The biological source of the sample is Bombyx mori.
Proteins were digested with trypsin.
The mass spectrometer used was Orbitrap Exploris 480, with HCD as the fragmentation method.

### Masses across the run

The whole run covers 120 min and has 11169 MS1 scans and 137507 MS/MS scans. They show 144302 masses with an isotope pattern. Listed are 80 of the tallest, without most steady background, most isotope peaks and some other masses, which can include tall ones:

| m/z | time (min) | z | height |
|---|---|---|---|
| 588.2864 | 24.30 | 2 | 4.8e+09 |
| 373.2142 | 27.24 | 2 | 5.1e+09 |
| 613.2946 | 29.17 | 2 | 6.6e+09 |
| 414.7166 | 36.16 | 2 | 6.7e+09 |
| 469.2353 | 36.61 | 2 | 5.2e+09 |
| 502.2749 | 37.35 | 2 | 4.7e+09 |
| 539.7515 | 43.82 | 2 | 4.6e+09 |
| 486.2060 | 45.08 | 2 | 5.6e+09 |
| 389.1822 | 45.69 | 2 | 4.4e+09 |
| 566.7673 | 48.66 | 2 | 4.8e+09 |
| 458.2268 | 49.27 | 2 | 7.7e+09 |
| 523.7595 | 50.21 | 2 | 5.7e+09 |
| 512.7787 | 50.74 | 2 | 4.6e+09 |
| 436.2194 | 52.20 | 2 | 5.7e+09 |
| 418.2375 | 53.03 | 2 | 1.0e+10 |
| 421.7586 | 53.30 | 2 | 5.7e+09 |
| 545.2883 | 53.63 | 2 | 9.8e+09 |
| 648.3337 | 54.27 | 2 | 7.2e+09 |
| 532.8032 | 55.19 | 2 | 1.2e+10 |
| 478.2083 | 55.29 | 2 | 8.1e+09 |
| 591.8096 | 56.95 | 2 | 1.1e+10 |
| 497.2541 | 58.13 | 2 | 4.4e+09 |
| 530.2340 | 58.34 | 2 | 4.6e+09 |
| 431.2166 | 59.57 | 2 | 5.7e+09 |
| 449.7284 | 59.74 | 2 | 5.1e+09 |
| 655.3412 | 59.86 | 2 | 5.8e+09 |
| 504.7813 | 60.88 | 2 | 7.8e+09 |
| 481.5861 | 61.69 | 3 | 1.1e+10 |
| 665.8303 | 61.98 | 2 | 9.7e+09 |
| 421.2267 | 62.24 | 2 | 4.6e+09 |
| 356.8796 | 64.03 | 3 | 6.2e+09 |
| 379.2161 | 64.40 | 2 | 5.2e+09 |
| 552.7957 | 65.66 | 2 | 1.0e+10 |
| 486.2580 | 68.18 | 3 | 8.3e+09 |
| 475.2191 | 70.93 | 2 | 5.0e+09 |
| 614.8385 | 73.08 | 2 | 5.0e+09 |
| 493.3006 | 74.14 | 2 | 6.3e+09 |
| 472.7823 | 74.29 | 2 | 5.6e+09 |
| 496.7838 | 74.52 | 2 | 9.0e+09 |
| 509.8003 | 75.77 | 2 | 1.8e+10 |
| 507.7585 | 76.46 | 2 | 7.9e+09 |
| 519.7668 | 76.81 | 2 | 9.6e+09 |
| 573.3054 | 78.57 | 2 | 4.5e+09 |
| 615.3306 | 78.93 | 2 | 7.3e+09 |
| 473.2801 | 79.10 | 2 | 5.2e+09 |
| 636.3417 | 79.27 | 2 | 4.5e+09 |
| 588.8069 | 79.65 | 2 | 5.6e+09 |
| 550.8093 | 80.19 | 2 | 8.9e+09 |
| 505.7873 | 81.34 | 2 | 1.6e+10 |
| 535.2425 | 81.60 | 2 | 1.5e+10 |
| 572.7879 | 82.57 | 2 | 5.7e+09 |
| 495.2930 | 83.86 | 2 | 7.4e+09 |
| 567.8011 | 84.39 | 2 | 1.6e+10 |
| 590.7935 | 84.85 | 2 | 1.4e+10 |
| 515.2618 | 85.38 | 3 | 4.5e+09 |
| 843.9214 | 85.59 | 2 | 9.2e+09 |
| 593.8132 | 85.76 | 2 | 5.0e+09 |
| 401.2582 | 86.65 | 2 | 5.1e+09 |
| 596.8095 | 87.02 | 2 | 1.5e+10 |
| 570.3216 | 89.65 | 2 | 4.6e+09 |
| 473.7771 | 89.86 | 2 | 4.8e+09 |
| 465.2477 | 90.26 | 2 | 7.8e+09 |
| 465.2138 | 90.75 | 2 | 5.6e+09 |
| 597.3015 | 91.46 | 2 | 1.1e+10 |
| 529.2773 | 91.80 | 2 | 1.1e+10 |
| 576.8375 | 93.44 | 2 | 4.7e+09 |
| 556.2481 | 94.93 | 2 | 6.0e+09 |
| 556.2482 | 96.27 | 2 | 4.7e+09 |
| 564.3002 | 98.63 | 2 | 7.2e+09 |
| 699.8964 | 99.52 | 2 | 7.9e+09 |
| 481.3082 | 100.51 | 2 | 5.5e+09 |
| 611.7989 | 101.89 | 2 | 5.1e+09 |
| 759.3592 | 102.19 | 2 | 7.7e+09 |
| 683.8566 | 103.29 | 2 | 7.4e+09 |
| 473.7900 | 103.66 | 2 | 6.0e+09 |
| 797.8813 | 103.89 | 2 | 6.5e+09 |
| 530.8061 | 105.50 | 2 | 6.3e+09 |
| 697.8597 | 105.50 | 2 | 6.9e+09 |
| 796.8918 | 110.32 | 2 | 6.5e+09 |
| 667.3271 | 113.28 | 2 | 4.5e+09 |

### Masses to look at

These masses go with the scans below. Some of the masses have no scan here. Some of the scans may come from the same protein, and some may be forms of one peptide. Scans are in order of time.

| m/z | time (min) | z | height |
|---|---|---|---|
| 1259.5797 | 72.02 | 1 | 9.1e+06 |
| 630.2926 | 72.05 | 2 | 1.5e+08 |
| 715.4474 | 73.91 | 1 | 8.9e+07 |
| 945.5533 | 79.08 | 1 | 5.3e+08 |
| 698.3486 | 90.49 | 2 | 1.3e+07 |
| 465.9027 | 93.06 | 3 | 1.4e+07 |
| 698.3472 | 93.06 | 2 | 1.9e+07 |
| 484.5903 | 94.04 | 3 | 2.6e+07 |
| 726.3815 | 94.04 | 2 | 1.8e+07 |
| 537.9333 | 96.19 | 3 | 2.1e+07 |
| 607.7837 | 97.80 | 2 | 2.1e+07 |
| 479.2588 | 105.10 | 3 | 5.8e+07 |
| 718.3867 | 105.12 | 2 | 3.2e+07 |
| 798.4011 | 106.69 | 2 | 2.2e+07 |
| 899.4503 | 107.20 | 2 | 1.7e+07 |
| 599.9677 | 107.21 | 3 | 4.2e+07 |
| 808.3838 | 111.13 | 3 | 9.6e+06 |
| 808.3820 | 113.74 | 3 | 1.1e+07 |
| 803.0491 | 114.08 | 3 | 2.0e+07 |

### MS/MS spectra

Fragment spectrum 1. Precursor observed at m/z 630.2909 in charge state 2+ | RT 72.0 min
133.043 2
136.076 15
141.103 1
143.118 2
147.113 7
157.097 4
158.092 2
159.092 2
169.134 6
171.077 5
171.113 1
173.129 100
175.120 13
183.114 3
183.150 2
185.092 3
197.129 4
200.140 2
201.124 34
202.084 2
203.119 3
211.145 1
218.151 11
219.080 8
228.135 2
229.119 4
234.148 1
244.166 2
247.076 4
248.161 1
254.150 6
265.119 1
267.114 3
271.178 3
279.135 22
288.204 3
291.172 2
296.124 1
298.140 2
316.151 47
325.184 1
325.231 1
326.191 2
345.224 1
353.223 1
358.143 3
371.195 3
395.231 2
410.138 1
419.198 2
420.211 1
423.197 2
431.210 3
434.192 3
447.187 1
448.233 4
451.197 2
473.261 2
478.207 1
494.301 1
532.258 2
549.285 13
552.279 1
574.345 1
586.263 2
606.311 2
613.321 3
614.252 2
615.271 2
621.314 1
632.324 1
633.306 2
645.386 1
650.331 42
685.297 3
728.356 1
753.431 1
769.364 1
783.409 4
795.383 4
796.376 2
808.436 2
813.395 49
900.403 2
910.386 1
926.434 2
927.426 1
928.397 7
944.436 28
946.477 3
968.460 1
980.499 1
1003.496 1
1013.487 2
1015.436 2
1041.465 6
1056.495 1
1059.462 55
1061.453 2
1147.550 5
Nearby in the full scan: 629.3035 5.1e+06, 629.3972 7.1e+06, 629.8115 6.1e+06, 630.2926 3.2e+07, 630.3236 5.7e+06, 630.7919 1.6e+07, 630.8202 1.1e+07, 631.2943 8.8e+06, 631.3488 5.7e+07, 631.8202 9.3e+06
Top candidate: SLDMYTTC(cam)LR
Reliability: 99%
Other candidates: none found
Fragment matches:
133.04  C(cam) immonium
136.08  Y immonium
158.09  y1-NH3
173.13  a2
175.12  y1
183.11  b2-H2O
201.12  b2
219.08  int DM-CO
229.12  int LD
247.08  int DM
265.12  int YT
271.18  y2-NH3
288.20  y2
298.14  b3-H2O
316.15  b3
410.14  int DMY
431.21  y3-NH3
448.23  y3
532.26  y4-NH3
549.29  y4
632.32  y5-H2O
633.31  y5-NH3
650.33  y5
795.38  y6-H2O
796.38  y6-NH3
813.40  y6
944.44  y7
1059.46  y8

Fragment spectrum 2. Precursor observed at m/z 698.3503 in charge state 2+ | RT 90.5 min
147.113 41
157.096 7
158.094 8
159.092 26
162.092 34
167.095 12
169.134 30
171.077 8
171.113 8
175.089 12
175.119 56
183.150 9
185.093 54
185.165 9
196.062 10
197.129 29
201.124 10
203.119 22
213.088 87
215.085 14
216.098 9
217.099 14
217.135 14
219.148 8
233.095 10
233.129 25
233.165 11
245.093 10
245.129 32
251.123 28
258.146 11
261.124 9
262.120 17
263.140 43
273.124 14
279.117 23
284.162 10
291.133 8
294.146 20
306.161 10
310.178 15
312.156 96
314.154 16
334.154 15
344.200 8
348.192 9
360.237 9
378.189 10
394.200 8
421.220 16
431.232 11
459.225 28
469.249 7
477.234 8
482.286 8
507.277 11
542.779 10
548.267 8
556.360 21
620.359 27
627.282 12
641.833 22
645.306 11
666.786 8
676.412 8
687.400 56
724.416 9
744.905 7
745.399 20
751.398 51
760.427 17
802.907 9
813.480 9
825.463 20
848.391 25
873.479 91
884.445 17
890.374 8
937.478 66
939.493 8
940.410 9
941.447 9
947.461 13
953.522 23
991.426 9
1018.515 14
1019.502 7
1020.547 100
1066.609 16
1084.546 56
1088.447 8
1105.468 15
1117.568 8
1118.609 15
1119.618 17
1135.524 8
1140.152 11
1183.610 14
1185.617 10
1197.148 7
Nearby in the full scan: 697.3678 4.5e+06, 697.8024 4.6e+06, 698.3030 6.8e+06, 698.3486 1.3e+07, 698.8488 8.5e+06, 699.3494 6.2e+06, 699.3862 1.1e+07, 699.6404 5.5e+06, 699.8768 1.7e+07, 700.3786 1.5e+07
Top candidate: DPVFWMIM(ox)K(cam)R
Reliability: 75%
Other candidates: none found
Fragment matches:
158.09  y1-NH3
159.09  W immonium
175.12  y1
185.09  a2
213.09  b2
284.16  a3
294.15  b3-H2O
312.16  b3
344.20  int PVF
360.24  y2
431.23  a4
459.23  b4
507.28  y3
542.78  y7²⁺
556.36  y4-CH4SO
620.36  y4
645.31  b5
687.40  y5-CH4SO
751.40  y5
873.48  y6-CH4SO
937.48  y6
1020.55  y7-CH4SO
1084.55  y7
1119.62  y8-CH4SO
1183.61  y8

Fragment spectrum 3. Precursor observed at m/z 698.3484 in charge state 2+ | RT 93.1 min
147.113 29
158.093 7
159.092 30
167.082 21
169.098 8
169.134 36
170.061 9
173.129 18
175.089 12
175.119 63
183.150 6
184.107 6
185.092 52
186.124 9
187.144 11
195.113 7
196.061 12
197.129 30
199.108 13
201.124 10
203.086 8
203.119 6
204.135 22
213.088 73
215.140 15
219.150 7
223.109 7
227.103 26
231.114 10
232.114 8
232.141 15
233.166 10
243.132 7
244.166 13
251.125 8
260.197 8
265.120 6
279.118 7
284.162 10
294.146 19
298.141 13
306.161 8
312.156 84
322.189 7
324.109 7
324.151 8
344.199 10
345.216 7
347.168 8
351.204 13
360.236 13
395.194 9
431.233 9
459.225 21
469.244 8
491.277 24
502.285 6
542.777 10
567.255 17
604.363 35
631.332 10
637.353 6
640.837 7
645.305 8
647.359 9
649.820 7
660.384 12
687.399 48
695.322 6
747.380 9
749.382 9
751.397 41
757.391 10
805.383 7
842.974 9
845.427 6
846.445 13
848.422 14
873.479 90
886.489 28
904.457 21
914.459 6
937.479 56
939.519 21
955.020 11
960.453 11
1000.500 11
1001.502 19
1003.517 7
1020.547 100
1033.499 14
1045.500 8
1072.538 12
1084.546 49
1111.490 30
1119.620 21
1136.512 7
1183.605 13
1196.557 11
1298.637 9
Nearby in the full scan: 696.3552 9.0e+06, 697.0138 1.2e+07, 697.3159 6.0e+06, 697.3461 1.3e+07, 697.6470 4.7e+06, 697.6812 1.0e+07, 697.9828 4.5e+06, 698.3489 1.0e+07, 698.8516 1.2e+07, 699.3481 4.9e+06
Top candidate: DPVFWM(ox)IMK(cam)R
Reliability: 75%
Other candidates: none found
Fragment matches:
158.09  y1-NH3
159.09  W immonium
175.12  y1
185.09  a2
213.09  b2
284.16  a3
294.15  b3-H2O
312.16  b3
344.20  int PVF
360.24  y2
431.23  a4
459.23  b4
469.24  y6²⁺
491.28  y3
542.78  y7²⁺
604.36  y4
640.84  y9²⁺
645.31  b5
687.40  y5-CH4SO
751.40  y5
873.48  y6-CH4SO
937.48  y6
1020.55  y7-CH4SO
1084.55  y7
1119.62  y8-CH4SO
1183.61  y8

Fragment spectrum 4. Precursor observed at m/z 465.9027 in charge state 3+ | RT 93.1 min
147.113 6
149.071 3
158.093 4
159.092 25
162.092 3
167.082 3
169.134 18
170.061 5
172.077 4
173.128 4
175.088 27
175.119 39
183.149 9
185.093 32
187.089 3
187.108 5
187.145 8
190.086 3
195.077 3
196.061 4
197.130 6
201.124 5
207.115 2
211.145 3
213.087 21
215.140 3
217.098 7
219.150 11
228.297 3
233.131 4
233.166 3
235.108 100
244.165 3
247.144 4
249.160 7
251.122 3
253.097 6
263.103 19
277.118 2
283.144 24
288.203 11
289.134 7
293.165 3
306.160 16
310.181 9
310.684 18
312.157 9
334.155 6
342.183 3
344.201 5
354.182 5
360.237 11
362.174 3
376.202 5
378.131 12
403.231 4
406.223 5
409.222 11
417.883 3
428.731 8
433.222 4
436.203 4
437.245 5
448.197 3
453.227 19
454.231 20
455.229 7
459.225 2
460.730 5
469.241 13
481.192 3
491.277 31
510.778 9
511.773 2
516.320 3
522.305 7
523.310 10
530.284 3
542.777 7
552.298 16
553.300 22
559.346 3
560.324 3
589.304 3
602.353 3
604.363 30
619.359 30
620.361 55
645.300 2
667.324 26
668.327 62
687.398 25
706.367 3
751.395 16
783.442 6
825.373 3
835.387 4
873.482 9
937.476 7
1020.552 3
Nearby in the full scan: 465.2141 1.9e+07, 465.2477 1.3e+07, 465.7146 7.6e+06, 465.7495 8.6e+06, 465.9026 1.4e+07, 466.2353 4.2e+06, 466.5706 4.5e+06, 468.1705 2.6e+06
Top candidate: DPVFWM(ox)IMK(cam)R
Reliability: 70%
Other candidates: none found
Fragment matches:
158.09  y1-NH3
159.09  W immonium
175.12  y1
185.09  a2
195.08  b2-H2O
213.09  b2
312.16  b3
344.20  y5-CH4SO²⁺
360.24  y2
376.20  y5²⁺
433.22  int VFW
437.25  y6-CH4SO²⁺
459.23  b4
460.73  y6-NH3²⁺
469.24  y6²⁺
481.19  int FWM(ox)
491.28  y3
510.78  y7-CH4SO²⁺
542.78  y7²⁺
604.36  y4
645.30  b5
687.40  y5-CH4SO
751.40  y5
873.48  y6-CH4SO
937.48  y6
1020.55  y7-CH4SO

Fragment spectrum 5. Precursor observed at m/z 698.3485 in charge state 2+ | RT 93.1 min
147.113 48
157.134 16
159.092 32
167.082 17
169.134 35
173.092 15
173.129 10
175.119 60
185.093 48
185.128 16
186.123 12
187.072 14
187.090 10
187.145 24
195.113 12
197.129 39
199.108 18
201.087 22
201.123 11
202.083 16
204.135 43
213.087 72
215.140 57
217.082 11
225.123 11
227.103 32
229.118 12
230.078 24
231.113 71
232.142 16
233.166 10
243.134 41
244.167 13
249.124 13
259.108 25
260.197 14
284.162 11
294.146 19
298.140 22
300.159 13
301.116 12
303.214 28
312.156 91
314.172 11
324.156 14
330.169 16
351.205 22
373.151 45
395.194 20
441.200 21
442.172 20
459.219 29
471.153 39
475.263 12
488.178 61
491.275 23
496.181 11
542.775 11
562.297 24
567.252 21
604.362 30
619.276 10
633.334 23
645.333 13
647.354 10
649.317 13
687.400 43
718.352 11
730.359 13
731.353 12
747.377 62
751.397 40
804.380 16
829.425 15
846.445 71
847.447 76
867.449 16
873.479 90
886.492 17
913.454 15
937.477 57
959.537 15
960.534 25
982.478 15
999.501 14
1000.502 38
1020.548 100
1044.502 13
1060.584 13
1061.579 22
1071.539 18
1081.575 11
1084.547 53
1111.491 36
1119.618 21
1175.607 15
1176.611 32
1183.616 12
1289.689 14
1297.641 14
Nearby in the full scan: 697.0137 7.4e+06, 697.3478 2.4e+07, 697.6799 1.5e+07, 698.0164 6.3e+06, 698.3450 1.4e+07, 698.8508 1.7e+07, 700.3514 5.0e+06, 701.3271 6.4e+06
Top candidate: DPVFWM(ox)IM(cam)KR
Reliability: 55%
Other candidates: DPVFWM(ox)IMK(cam)R (confidence 20%)
Too few site-determining ions to place the modification firmly.
Fragment matches (top candidate):
159.09  W immonium
175.12  y1
185.09  a2
213.09  b2
284.16  a3
294.15  b3-H2O
303.21  y2
312.16  b3
491.28  y3
542.78  y7²⁺
604.36  y4
687.40  y5-CH4SO
751.40  y5
873.48  y6-CH4SO
937.48  y6
1020.55  y7-CH4SO
1084.55  y7
1119.62  y8-CH4SO
1183.62  y8

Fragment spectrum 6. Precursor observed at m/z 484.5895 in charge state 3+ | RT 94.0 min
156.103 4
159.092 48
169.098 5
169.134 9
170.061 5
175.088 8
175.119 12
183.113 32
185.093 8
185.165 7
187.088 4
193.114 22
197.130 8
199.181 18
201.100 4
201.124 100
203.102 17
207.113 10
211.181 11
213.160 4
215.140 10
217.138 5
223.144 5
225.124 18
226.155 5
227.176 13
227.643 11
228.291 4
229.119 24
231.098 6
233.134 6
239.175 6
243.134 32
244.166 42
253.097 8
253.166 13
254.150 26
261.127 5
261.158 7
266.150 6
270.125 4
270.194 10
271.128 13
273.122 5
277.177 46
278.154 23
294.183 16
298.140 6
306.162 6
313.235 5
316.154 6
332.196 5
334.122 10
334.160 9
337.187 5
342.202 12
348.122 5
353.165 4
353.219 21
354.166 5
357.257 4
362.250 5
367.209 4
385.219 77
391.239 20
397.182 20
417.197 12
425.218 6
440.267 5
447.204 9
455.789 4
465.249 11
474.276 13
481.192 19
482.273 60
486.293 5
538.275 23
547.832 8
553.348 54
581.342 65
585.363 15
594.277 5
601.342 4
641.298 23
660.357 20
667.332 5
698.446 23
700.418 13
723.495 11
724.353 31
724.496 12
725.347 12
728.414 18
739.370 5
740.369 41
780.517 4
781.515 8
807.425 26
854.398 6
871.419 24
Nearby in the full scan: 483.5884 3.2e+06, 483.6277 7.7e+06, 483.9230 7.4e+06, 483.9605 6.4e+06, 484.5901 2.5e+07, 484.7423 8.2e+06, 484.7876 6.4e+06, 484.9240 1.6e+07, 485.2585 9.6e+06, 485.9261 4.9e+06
Top candidate: LRDPVFWM(ox)IMK
Reliability: 98%
Other candidates: none found
Fragment matches:
159.09  W immonium
193.11  b3²⁺
253.17  b2-NH3
261.13  y2-NH3
270.19  b2
278.15  y2
354.17  y5-NH3²⁺
367.21  b3-H2O
385.22  b3
391.24  y3
447.20  int WM(ox)I
465.25  b4-NH3
474.28  y4-CH4SO
481.19  int FWM(ox)
482.27  b4
538.28  y4
553.35  a5
581.34  b5
594.28  int FWM(ox)I
660.36  y5-CH4SO
700.42  a6
724.35  y5
728.41  b6
807.43  y6-CH4SO
854.40  y6-NH3
871.42  y6

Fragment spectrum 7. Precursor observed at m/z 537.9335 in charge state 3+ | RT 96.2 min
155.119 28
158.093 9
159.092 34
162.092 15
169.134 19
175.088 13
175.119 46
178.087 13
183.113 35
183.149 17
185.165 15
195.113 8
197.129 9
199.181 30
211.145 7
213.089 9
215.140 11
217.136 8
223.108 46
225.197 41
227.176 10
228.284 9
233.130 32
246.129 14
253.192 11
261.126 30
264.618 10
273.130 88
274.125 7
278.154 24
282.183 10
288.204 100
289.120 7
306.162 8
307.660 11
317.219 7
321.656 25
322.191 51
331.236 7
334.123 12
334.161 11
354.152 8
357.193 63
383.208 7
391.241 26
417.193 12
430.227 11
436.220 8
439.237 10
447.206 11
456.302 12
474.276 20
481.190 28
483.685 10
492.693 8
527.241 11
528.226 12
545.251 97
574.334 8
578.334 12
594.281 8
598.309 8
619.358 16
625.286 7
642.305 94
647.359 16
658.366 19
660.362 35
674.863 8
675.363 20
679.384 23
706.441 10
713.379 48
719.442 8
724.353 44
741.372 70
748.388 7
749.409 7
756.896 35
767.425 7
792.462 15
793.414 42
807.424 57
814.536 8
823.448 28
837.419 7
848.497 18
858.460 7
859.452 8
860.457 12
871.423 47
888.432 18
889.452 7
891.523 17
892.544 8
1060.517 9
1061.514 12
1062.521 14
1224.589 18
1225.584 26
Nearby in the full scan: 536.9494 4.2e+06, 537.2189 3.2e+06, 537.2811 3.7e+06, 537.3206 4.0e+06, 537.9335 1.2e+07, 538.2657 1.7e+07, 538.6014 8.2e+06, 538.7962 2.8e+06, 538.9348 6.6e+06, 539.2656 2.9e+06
Compared with scan 6, this peptide measures about 160.03 Da heavier. Recurring here: scan 6's y2, y3, y5 and y6. Shifted by that mass, divided by the ion's charge: that scan's b2 to 430.23 (b3 here), b3 to 545.25 (b4 here), b3²⁺ to 273.13 (b4²⁺ here), b4 to 642.31 (b5 here), b5 to 741.37 (b6 here).
Top candidate: C(cam)LRDPVFWM(ox)IMK
Reliability: 80%
Other candidates: C(cam)LRDPVFW(ox)MIMK (confidence 20%)
Too few site-determining ions to place the modification firmly.
Fragment matches (top candidate):
159.09  W immonium
246.13  a2
261.13  y2-NH3
264.62  b4-NH3²⁺
273.13  b4²⁺
274.13  b2
278.15  y2
321.66  b5²⁺
391.24  y3
430.23  b3
436.22  y6²⁺
447.21  int WM(ox)I
474.28  y4-CH4SO
481.19  int FWM(ox)
527.24  b4-H2O
528.23  b4-NH3
545.25  b4
642.31  b5
713.38  a6
724.35  y5
741.37  b6
807.42  y6-CH4SO
871.42  y6

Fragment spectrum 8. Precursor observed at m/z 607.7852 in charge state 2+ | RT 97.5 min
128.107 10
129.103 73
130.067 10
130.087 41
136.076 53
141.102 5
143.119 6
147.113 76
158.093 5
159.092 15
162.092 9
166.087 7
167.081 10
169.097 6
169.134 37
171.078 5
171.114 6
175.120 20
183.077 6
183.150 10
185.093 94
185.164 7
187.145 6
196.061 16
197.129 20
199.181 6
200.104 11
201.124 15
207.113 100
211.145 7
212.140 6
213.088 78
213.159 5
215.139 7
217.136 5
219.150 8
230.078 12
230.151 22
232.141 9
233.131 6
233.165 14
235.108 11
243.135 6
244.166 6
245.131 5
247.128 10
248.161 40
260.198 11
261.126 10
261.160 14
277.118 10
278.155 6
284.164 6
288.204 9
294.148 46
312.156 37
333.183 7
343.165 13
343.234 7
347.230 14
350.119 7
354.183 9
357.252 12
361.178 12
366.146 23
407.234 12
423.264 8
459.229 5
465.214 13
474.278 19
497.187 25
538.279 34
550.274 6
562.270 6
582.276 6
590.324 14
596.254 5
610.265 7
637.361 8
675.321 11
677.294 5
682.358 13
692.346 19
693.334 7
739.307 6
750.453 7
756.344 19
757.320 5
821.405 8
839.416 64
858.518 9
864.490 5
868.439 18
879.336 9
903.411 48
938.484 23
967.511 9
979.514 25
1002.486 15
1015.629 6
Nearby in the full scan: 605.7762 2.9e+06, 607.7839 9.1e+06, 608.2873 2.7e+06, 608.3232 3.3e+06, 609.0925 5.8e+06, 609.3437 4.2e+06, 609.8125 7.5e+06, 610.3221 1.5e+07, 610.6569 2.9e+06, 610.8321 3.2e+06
Top candidate: DPVFW(diox)MIM(ox)K
Reliability: 85%
Other candidates: DPVFW(diox)M(ox)IMK (confidence 5%)
Too few site-determining ions to place the modification firmly.
Fragment matches (top candidate):
129.10  y1-H2O
130.09  y1-NH3
147.11  y1
159.09  W immonium
185.09  a2
213.09  b2
230.15  y2-CH4SO
261.13  y4-NH3²⁺
277.12  y2-NH3
284.16  a3
294.15  y2
312.16  b3
343.23  y3-CH4SO
407.23  y3
459.23  b4
465.21  int VFW(diox)
474.28  y4-CH4SO
497.19  int FW(diox)M
538.28  y4
550.27  y8²⁺
562.27  int PVFW(diox)
596.25  int VFW(diox)M
677.29  b5
692.35  y5-CH4SO
756.34  y5
839.42  y6-CH4SO
903.41  y6
938.48  y7-CH4SO
1002.49  y7

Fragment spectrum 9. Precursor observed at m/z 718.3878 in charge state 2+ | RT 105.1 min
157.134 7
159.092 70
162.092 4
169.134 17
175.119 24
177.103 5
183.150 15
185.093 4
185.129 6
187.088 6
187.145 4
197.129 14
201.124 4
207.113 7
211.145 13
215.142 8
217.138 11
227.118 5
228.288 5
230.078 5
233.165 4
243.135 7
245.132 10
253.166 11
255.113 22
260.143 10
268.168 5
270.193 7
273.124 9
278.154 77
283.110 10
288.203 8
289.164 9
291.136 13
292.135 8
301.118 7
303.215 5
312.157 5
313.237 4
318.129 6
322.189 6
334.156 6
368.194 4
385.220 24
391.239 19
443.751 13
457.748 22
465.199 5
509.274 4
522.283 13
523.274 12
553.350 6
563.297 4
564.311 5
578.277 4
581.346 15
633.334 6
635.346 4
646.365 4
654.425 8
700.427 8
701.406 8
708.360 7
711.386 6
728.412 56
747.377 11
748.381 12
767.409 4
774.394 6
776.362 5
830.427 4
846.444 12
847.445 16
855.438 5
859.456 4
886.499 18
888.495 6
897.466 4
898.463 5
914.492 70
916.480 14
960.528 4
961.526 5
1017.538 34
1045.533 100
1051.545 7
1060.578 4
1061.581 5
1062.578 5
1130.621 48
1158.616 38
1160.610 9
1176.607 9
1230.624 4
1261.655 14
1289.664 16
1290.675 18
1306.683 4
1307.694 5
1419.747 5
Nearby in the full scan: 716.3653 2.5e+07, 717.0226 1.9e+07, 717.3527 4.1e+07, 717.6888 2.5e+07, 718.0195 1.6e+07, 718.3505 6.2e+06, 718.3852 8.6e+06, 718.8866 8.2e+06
Against scan 6, this peptide measures about 15.99 Da lighter. Recurring here: that scan's b2, b3, b5, b6, y2 and y3. Moved by the same mass: scan 6's y4 to 522.28, y5 to 708.36, y6 to 855.44.
Top candidate: LRDPVFWMIMK
Reliability: 99%
Other candidates: none found
Fragment matches:
159.09  W immonium
169.13  int PV-CO
197.13  int PV
217.14  int MI-CO
245.13  int MI
253.17  b2-NH3
260.14  y2-H2O
270.19  b2
278.15  y2
312.16  int DPV
318.13  int WM
334.16  int FW
368.19  b3-NH3
385.22  b3
391.24  y3
457.75  b7²⁺
465.20  int FWM
522.28  y4
523.27  b8²⁺
553.35  a5
564.31  b5-NH3
581.35  b5
708.36  y5
711.39  b6-NH3
728.41  b6
855.44  y6
886.50  a7
897.47  b7-NH3
898.46  b7-NH3 13C
914.49  b7
1017.54  a8
1045.53  b8
1051.55  y8
1130.62  a9
1158.62  b9
1289.66  b10
1290.68  b10 13C

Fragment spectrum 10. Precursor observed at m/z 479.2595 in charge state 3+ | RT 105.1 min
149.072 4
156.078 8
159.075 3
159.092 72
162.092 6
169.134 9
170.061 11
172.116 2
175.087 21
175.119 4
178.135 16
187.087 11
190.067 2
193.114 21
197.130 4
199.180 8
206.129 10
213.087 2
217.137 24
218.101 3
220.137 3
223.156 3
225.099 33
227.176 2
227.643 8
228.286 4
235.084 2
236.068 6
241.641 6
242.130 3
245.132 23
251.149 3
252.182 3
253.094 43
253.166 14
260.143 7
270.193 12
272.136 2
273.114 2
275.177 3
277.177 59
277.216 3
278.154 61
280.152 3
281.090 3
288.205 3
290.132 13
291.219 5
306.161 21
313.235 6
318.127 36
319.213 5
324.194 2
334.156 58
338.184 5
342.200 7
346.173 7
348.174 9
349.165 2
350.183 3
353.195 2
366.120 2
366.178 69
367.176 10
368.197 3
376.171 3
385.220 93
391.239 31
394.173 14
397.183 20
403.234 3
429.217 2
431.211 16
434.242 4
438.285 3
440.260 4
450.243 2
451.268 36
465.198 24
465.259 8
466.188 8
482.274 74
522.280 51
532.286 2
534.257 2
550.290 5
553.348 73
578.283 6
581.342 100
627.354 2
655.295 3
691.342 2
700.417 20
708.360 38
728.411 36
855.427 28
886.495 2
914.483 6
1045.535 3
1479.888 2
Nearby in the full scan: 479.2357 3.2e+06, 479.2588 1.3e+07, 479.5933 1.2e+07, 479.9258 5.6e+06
The same neutral mass as scan 9, at another charge and at about the same time. Shared peaks include that scan's b6, b7, b8, y2, y3, y4, y5 and y6.
Top candidate: LRDPVFWMIMK
Reliability: 99%
Other candidates: none found
Fragment matches:
159.09  W immonium
169.13  int PV-CO
193.11  b3²⁺
197.13  int PV
213.09  int DP
217.14  int MI-CO
241.64  b4²⁺
245.13  int MI
252.18  b2-H2O
253.17  b2-NH3
260.14  y2-H2O
270.19  b2
272.14  int RD
278.15  y2
290.13  int WM-CO
306.16  int FW-CO
318.13  int WM
334.16  int FW
346.17  y5-NH3²⁺
368.20  b3-NH3
376.17  int MIM
385.22  b3
391.24  y3
431.21  int WMI
465.20  int FWM
482.27  b4
522.28  y4
553.35  a5
578.28  int FWMI
581.34  b5
700.42  a6
708.36  y5
728.41  b6
855.43  y6
886.50  a7
914.48  b7
1045.54  b8

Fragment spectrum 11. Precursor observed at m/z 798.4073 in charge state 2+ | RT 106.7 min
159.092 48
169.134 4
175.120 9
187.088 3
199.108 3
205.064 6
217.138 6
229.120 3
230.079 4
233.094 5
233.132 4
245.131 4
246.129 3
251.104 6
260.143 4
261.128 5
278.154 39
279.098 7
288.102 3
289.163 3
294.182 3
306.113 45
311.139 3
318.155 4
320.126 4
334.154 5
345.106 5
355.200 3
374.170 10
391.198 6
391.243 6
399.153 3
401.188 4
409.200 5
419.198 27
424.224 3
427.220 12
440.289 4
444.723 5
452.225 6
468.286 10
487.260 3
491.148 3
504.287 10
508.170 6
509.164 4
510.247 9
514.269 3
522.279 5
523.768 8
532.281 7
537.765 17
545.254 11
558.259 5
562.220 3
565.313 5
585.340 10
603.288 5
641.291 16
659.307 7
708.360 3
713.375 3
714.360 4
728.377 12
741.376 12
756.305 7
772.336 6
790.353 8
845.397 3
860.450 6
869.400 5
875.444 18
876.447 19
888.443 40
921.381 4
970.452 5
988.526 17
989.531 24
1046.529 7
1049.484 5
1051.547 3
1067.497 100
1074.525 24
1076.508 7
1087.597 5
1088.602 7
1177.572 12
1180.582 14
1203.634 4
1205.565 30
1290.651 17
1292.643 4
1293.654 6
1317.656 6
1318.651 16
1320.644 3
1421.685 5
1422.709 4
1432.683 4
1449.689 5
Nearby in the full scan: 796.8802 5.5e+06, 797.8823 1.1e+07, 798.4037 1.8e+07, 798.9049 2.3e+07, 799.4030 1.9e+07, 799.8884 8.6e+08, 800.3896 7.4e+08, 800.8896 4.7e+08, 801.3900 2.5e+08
Compared with scan 9, the neutral mass is about 160.04 Da heavier. Recurring here: that scan's y2, y3, y4, y5 and y8. Shifted by that mass, divided by the ion's charge: scan 9's b3 to 545.25 (b4 here), b5 to 741.38 (b6 here), b6 to 888.44 (b7 here), b7 to 1074.53 (b8 here), b7²⁺ to 537.77 (b8²⁺ here).
Top candidate: C(cam)LRDPVFWMIMK
Reliability: 90%
Other candidates: none found
Fragment matches:
159.09  W immonium
246.13  a2
260.14  y2-H2O
261.13  y2-NH3
278.15  y2
391.24  y3
444.72  b7²⁺
522.28  y4
537.77  b8²⁺
545.25  b4
603.29  b9²⁺
708.36  y5
713.38  a6
741.38  b6
860.45  a7
888.44  b7
1046.53  a8
1051.55  y8
1074.53  b8
1177.57  a9
1205.57  b9
1290.65  a10
1318.65  b10
1421.69  a11
1449.69  b11

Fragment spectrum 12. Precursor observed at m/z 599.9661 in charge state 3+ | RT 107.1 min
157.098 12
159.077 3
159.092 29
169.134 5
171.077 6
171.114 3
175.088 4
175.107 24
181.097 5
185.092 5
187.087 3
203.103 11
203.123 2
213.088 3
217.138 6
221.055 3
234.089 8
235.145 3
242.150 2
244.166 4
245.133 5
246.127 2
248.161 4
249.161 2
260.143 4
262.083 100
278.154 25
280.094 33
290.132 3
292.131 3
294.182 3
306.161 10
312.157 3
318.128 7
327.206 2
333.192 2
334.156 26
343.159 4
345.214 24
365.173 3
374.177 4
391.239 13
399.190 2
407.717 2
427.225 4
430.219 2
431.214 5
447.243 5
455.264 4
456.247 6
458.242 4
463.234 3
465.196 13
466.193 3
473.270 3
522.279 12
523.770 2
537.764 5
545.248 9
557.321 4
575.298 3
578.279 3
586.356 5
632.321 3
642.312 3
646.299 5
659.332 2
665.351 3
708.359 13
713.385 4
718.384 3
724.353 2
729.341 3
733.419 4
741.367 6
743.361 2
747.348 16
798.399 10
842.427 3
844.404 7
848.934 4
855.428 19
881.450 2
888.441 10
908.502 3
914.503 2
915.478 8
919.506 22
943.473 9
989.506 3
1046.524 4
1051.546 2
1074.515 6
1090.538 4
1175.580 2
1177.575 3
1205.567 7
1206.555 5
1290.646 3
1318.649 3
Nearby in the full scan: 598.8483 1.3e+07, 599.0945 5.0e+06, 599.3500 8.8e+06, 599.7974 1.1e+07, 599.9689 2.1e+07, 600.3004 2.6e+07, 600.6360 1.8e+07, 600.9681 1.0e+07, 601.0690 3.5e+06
Compared with scan 11, the neutral mass is about 202.08 Da heavier. Shared peaks include that scan's y2, y3, y4, y5 and y8. Shifted by that mass: that scan's b4 to 747.35 (b6 here), b6 to 943.47 (b8 here), b7 to 1090.54 (b9 here).
Top candidate: TTC(cam)LRDPVFWMIMK
Reliability: 99%
Other candidates: none found
Fragment matches:
159.09  W immonium
175.11  a2
185.09  b2-H2O
203.10  b2
260.14  y2-H2O
278.15  y2
312.16  int DPV
365.17  b6-H2O²⁺
374.18  b6²⁺
391.24  y3
431.21  int WMI
463.23  b8-H2O²⁺
465.20  int FWM
522.28  y4
545.25  int C(cam)LRD
578.28  int FWMI
632.32  b5
708.36  y5
718.38  y11²⁺
729.34  b6-H2O
747.35  b6
798.40  y12²⁺
844.40  b7
855.43  y6
915.48  a8
943.47  b8
1051.55  y8
1090.54  b9

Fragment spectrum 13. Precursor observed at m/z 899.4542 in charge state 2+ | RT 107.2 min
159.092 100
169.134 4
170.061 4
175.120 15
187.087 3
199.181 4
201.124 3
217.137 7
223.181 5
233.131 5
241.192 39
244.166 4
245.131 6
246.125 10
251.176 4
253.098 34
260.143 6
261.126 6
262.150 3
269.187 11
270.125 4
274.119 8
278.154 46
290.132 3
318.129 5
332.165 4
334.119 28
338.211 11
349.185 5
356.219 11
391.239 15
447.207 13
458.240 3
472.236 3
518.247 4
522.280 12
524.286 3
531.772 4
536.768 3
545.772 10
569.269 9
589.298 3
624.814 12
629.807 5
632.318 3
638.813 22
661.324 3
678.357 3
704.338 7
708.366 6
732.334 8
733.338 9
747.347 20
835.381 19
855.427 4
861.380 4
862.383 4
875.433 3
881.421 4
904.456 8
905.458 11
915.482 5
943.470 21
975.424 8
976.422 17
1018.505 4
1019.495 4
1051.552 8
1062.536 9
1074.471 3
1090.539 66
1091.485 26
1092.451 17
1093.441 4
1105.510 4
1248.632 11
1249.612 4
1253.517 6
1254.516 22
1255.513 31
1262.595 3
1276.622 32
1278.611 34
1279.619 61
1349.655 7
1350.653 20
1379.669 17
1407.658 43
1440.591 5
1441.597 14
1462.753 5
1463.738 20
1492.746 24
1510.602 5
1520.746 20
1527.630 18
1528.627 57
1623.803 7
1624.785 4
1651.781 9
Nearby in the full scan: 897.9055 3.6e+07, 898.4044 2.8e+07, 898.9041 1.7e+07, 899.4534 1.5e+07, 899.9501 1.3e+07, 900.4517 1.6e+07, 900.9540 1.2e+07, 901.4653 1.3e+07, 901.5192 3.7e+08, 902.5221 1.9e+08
The same neutral mass as scan 12, in a different charge state and at about the same time. The peaks in common include scan 12's b8, b9, y2, y3, y4, y5, y6 and y8.
Top candidate: TTC(cam)LRDPVFWMIMK
Reliability: 90%
Other candidates: none found
Fragment matches:
159.09  W immonium
260.14  y2-H2O
261.13  y2-NH3
278.15  y2
391.24  y3
472.24  b8²⁺
522.28  y4
536.77  b9-H2O²⁺
545.77  b9²⁺
629.81  b10-H2O²⁺
632.32  b5
638.81  b10²⁺
704.34  b11²⁺
708.37  y5
747.35  b6
855.43  y6
943.47  b8
1051.55  y8
1090.54  b9
1248.63  a10
1276.62  b10
1379.67  a11
1407.66  b11
1492.75  a12
1520.75  b12
1651.78  b13

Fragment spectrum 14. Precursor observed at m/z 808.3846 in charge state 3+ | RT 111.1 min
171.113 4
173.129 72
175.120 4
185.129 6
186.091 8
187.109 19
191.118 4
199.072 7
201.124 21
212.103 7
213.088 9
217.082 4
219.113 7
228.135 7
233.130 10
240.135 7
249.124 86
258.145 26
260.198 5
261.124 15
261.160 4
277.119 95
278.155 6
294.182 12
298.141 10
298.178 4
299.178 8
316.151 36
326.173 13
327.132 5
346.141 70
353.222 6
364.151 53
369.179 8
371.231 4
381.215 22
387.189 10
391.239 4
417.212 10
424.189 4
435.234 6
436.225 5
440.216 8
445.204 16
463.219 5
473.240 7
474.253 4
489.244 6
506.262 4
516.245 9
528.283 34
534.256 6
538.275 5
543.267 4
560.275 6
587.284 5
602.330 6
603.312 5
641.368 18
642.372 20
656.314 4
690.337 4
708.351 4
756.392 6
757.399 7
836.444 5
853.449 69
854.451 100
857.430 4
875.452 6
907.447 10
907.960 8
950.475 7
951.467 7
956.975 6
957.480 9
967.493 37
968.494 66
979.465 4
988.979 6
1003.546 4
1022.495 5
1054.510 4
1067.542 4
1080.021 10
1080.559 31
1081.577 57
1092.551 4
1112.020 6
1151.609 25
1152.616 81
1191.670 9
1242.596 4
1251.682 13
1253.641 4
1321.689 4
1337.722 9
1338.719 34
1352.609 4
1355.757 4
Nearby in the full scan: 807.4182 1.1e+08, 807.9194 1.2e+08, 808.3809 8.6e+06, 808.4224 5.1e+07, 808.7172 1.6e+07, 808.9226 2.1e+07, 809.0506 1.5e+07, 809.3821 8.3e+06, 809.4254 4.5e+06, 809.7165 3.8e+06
Compared with scan 6, the neutral mass is about 971.39 Da heavier. Shared peaks include that scan's y2, y3 and y4.
Top candidate: SLDMYTTC(cam)LRDPVFWM(ox)IMK
Reliability: 65%
Other candidates: none found
Fragment matches:
173.13  a2
201.12  b2
261.12  y2-NH3
278.16  y2
298.14  b3-H2O
316.15  b3
391.24  y3
538.28  y4
875.45  y14-CH4SO²⁺
907.45  y14²⁺
956.98  y15-CH4SO²⁺
957.48  y15-CH4SO²⁺ 13C
988.98  y15²⁺
1003.55  y8-CH4SO
1022.50  y16-CH4SO²⁺
1054.51  y16²⁺
1067.54  y8
1080.02  y17-CH4SO²⁺
1112.02  y17²⁺

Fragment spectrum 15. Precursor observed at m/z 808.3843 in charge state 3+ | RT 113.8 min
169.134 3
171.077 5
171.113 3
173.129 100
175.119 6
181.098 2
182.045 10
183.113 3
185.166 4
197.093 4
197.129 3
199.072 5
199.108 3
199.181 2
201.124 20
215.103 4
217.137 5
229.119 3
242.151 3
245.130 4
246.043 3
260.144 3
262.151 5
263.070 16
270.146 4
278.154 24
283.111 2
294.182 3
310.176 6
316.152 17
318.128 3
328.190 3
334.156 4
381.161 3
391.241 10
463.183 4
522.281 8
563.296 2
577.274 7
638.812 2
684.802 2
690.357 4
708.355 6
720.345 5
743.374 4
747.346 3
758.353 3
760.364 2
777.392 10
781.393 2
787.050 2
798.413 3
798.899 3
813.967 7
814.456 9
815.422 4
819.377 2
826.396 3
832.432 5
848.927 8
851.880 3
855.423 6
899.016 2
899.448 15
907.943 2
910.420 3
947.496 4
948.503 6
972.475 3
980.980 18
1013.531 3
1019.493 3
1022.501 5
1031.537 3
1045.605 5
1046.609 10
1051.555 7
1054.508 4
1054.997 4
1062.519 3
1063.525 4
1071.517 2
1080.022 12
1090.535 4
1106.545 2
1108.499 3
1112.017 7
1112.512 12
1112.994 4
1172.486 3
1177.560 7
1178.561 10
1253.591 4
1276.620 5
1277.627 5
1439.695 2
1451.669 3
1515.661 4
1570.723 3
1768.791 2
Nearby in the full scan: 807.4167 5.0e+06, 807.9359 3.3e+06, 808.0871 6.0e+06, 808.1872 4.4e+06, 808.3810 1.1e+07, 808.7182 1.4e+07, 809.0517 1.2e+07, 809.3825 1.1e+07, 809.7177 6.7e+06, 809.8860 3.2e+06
Against scan 13, the neutral mass is about 625.24 Da heavier. Shared peaks include scan 13's y2, y3, y4, y5, y6 and y8.
Top candidate: SLDM(ox)YTTC(cam)LRDPVFWMIMK
Reliability: 99%
Other candidates: none found
Fragment matches:
169.13  int PV-CO
173.13  a2
183.11  b2-H2O
197.13  int PV
201.12  b2
229.12  int LD
260.14  y2-H2O
263.07  int DM(ox)
278.15  y2
316.15  b3
318.13  int WM
334.16  int FW
391.24  y3
463.18  b4
522.28  y4
708.36  y5
787.05  p-CH4SO³⁺
798.41  y12²⁺
848.93  y13²⁺
855.42  y6
899.45  y14²⁺
972.48  y15-NH3²⁺
980.98  y15²⁺
1022.50  y16-CH4SO²⁺
1051.56  y8
1054.51  y16²⁺
1080.02  y17-CH4SO²⁺
1112.02  y17²⁺
1112.51  y17²⁺ 13C

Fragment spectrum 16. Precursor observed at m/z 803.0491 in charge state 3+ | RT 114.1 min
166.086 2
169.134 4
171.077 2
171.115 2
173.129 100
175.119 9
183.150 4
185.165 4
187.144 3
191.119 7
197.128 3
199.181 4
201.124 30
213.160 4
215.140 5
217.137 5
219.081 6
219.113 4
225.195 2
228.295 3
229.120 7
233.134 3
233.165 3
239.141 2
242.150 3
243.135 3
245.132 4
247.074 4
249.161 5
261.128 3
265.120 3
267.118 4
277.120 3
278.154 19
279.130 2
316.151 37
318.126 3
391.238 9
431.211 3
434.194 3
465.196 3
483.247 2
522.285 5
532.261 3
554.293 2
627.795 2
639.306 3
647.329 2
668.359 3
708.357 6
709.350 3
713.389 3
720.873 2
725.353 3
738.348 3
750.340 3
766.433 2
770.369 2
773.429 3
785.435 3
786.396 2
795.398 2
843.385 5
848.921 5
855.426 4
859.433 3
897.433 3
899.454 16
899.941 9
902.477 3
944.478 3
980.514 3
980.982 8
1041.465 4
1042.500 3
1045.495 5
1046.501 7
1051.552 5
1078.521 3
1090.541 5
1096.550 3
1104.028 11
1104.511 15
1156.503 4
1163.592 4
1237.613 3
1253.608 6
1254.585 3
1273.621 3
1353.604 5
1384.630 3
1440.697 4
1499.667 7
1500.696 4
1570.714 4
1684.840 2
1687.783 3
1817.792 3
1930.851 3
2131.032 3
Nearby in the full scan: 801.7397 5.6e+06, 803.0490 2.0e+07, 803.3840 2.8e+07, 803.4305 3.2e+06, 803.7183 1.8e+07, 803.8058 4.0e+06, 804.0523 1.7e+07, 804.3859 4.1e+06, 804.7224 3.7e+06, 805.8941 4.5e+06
Against scan 15, the neutral mass is about 16.01 Da lighter. The peaks in common include scan 15's y3, y4, y5, y6, y8, y13²⁺, y14²⁺ and y15²⁺. Shifted by that mass, divided by the ion's charge: scan 15's y16²⁺ to 1046.50, y17²⁺ to 1104.03.
Top candidate: SLDMYTTC(cam)LRDPVFWMIMK
Reliability: 99%
Other candidates: none found
Fragment matches:
169.13  int PV-CO
173.13  a2
197.13  int PV
201.12  b2
217.14  int MI-CO
219.08  int DM-CO
229.12  int LD
245.13  int MI
247.07  int DM
261.13  y2-NH3
265.12  int YT
278.15  y2
316.15  b3
318.13  int WM
391.24  y3
431.21  int WMI
465.20  int FWM
522.29  y4
708.36  y5
848.92  y13²⁺
855.43  y6
899.45  y14²⁺
980.98  y15²⁺
1046.50  y16²⁺
1051.55  y8
1104.03  y17²⁺

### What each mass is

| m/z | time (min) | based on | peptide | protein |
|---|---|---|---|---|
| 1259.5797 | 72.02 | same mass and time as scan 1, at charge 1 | SLDMYTTC(cam)LR | SP1 |
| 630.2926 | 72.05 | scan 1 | SLDMYTTC(cam)LR | SP1 |
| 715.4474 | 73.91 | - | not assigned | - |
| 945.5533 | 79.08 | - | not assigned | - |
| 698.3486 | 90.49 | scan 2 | DPVFWMIM(ox)K(cam)R (uncertain) | SP1, if the peptide is right |
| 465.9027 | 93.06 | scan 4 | DPVFWM(ox)IMK(cam)R (uncertain) | SP1, if the peptide is right |
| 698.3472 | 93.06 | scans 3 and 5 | DPVFWM(ox)IMK(cam)R (uncertain) | SP1, if the peptide is right |
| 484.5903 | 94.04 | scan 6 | LRDPVFWM(ox)IMK | SP1 |
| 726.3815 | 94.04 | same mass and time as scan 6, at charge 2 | LRDPVFWM(ox)IMK | SP1 |
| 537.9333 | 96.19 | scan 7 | C(cam)LRDPVFWM(ox)IMK (site uncertain) | SP1 |
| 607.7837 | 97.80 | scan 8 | DPVFW(diox)MIM(ox)K (site uncertain) | SP1 |
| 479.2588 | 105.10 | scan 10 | LRDPVFWMIMK | SP1 |
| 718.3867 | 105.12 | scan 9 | LRDPVFWMIMK | SP1 |
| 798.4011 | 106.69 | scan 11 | C(cam)LRDPVFWMIMK | SP1 |
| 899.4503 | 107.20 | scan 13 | TTC(cam)LRDPVFWMIMK | SP1 |
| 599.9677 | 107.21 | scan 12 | TTC(cam)LRDPVFWMIMK | SP1 |
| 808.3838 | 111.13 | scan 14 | SLDMYTTC(cam)LRDPVFWM(ox)IMK (uncertain) | SP1, if the peptide is right |
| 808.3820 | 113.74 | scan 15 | SLDM(ox)YTTC(cam)LRDPVFWMIMK | SP1 |
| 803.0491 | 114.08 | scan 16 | SLDMYTTC(cam)LRDPVFWMIMK | SP1 |

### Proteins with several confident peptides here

- Scans 1, 6, 7, 8, 9, 10, 11, 12, 13, 15 and 16: 6 peptides of Sex-specific storage-protein 1 (SP1, P09179). These scans cover residues 416-434 of its 747 residues. Scans 2, 3, 4, 5 and 14 may belong here too.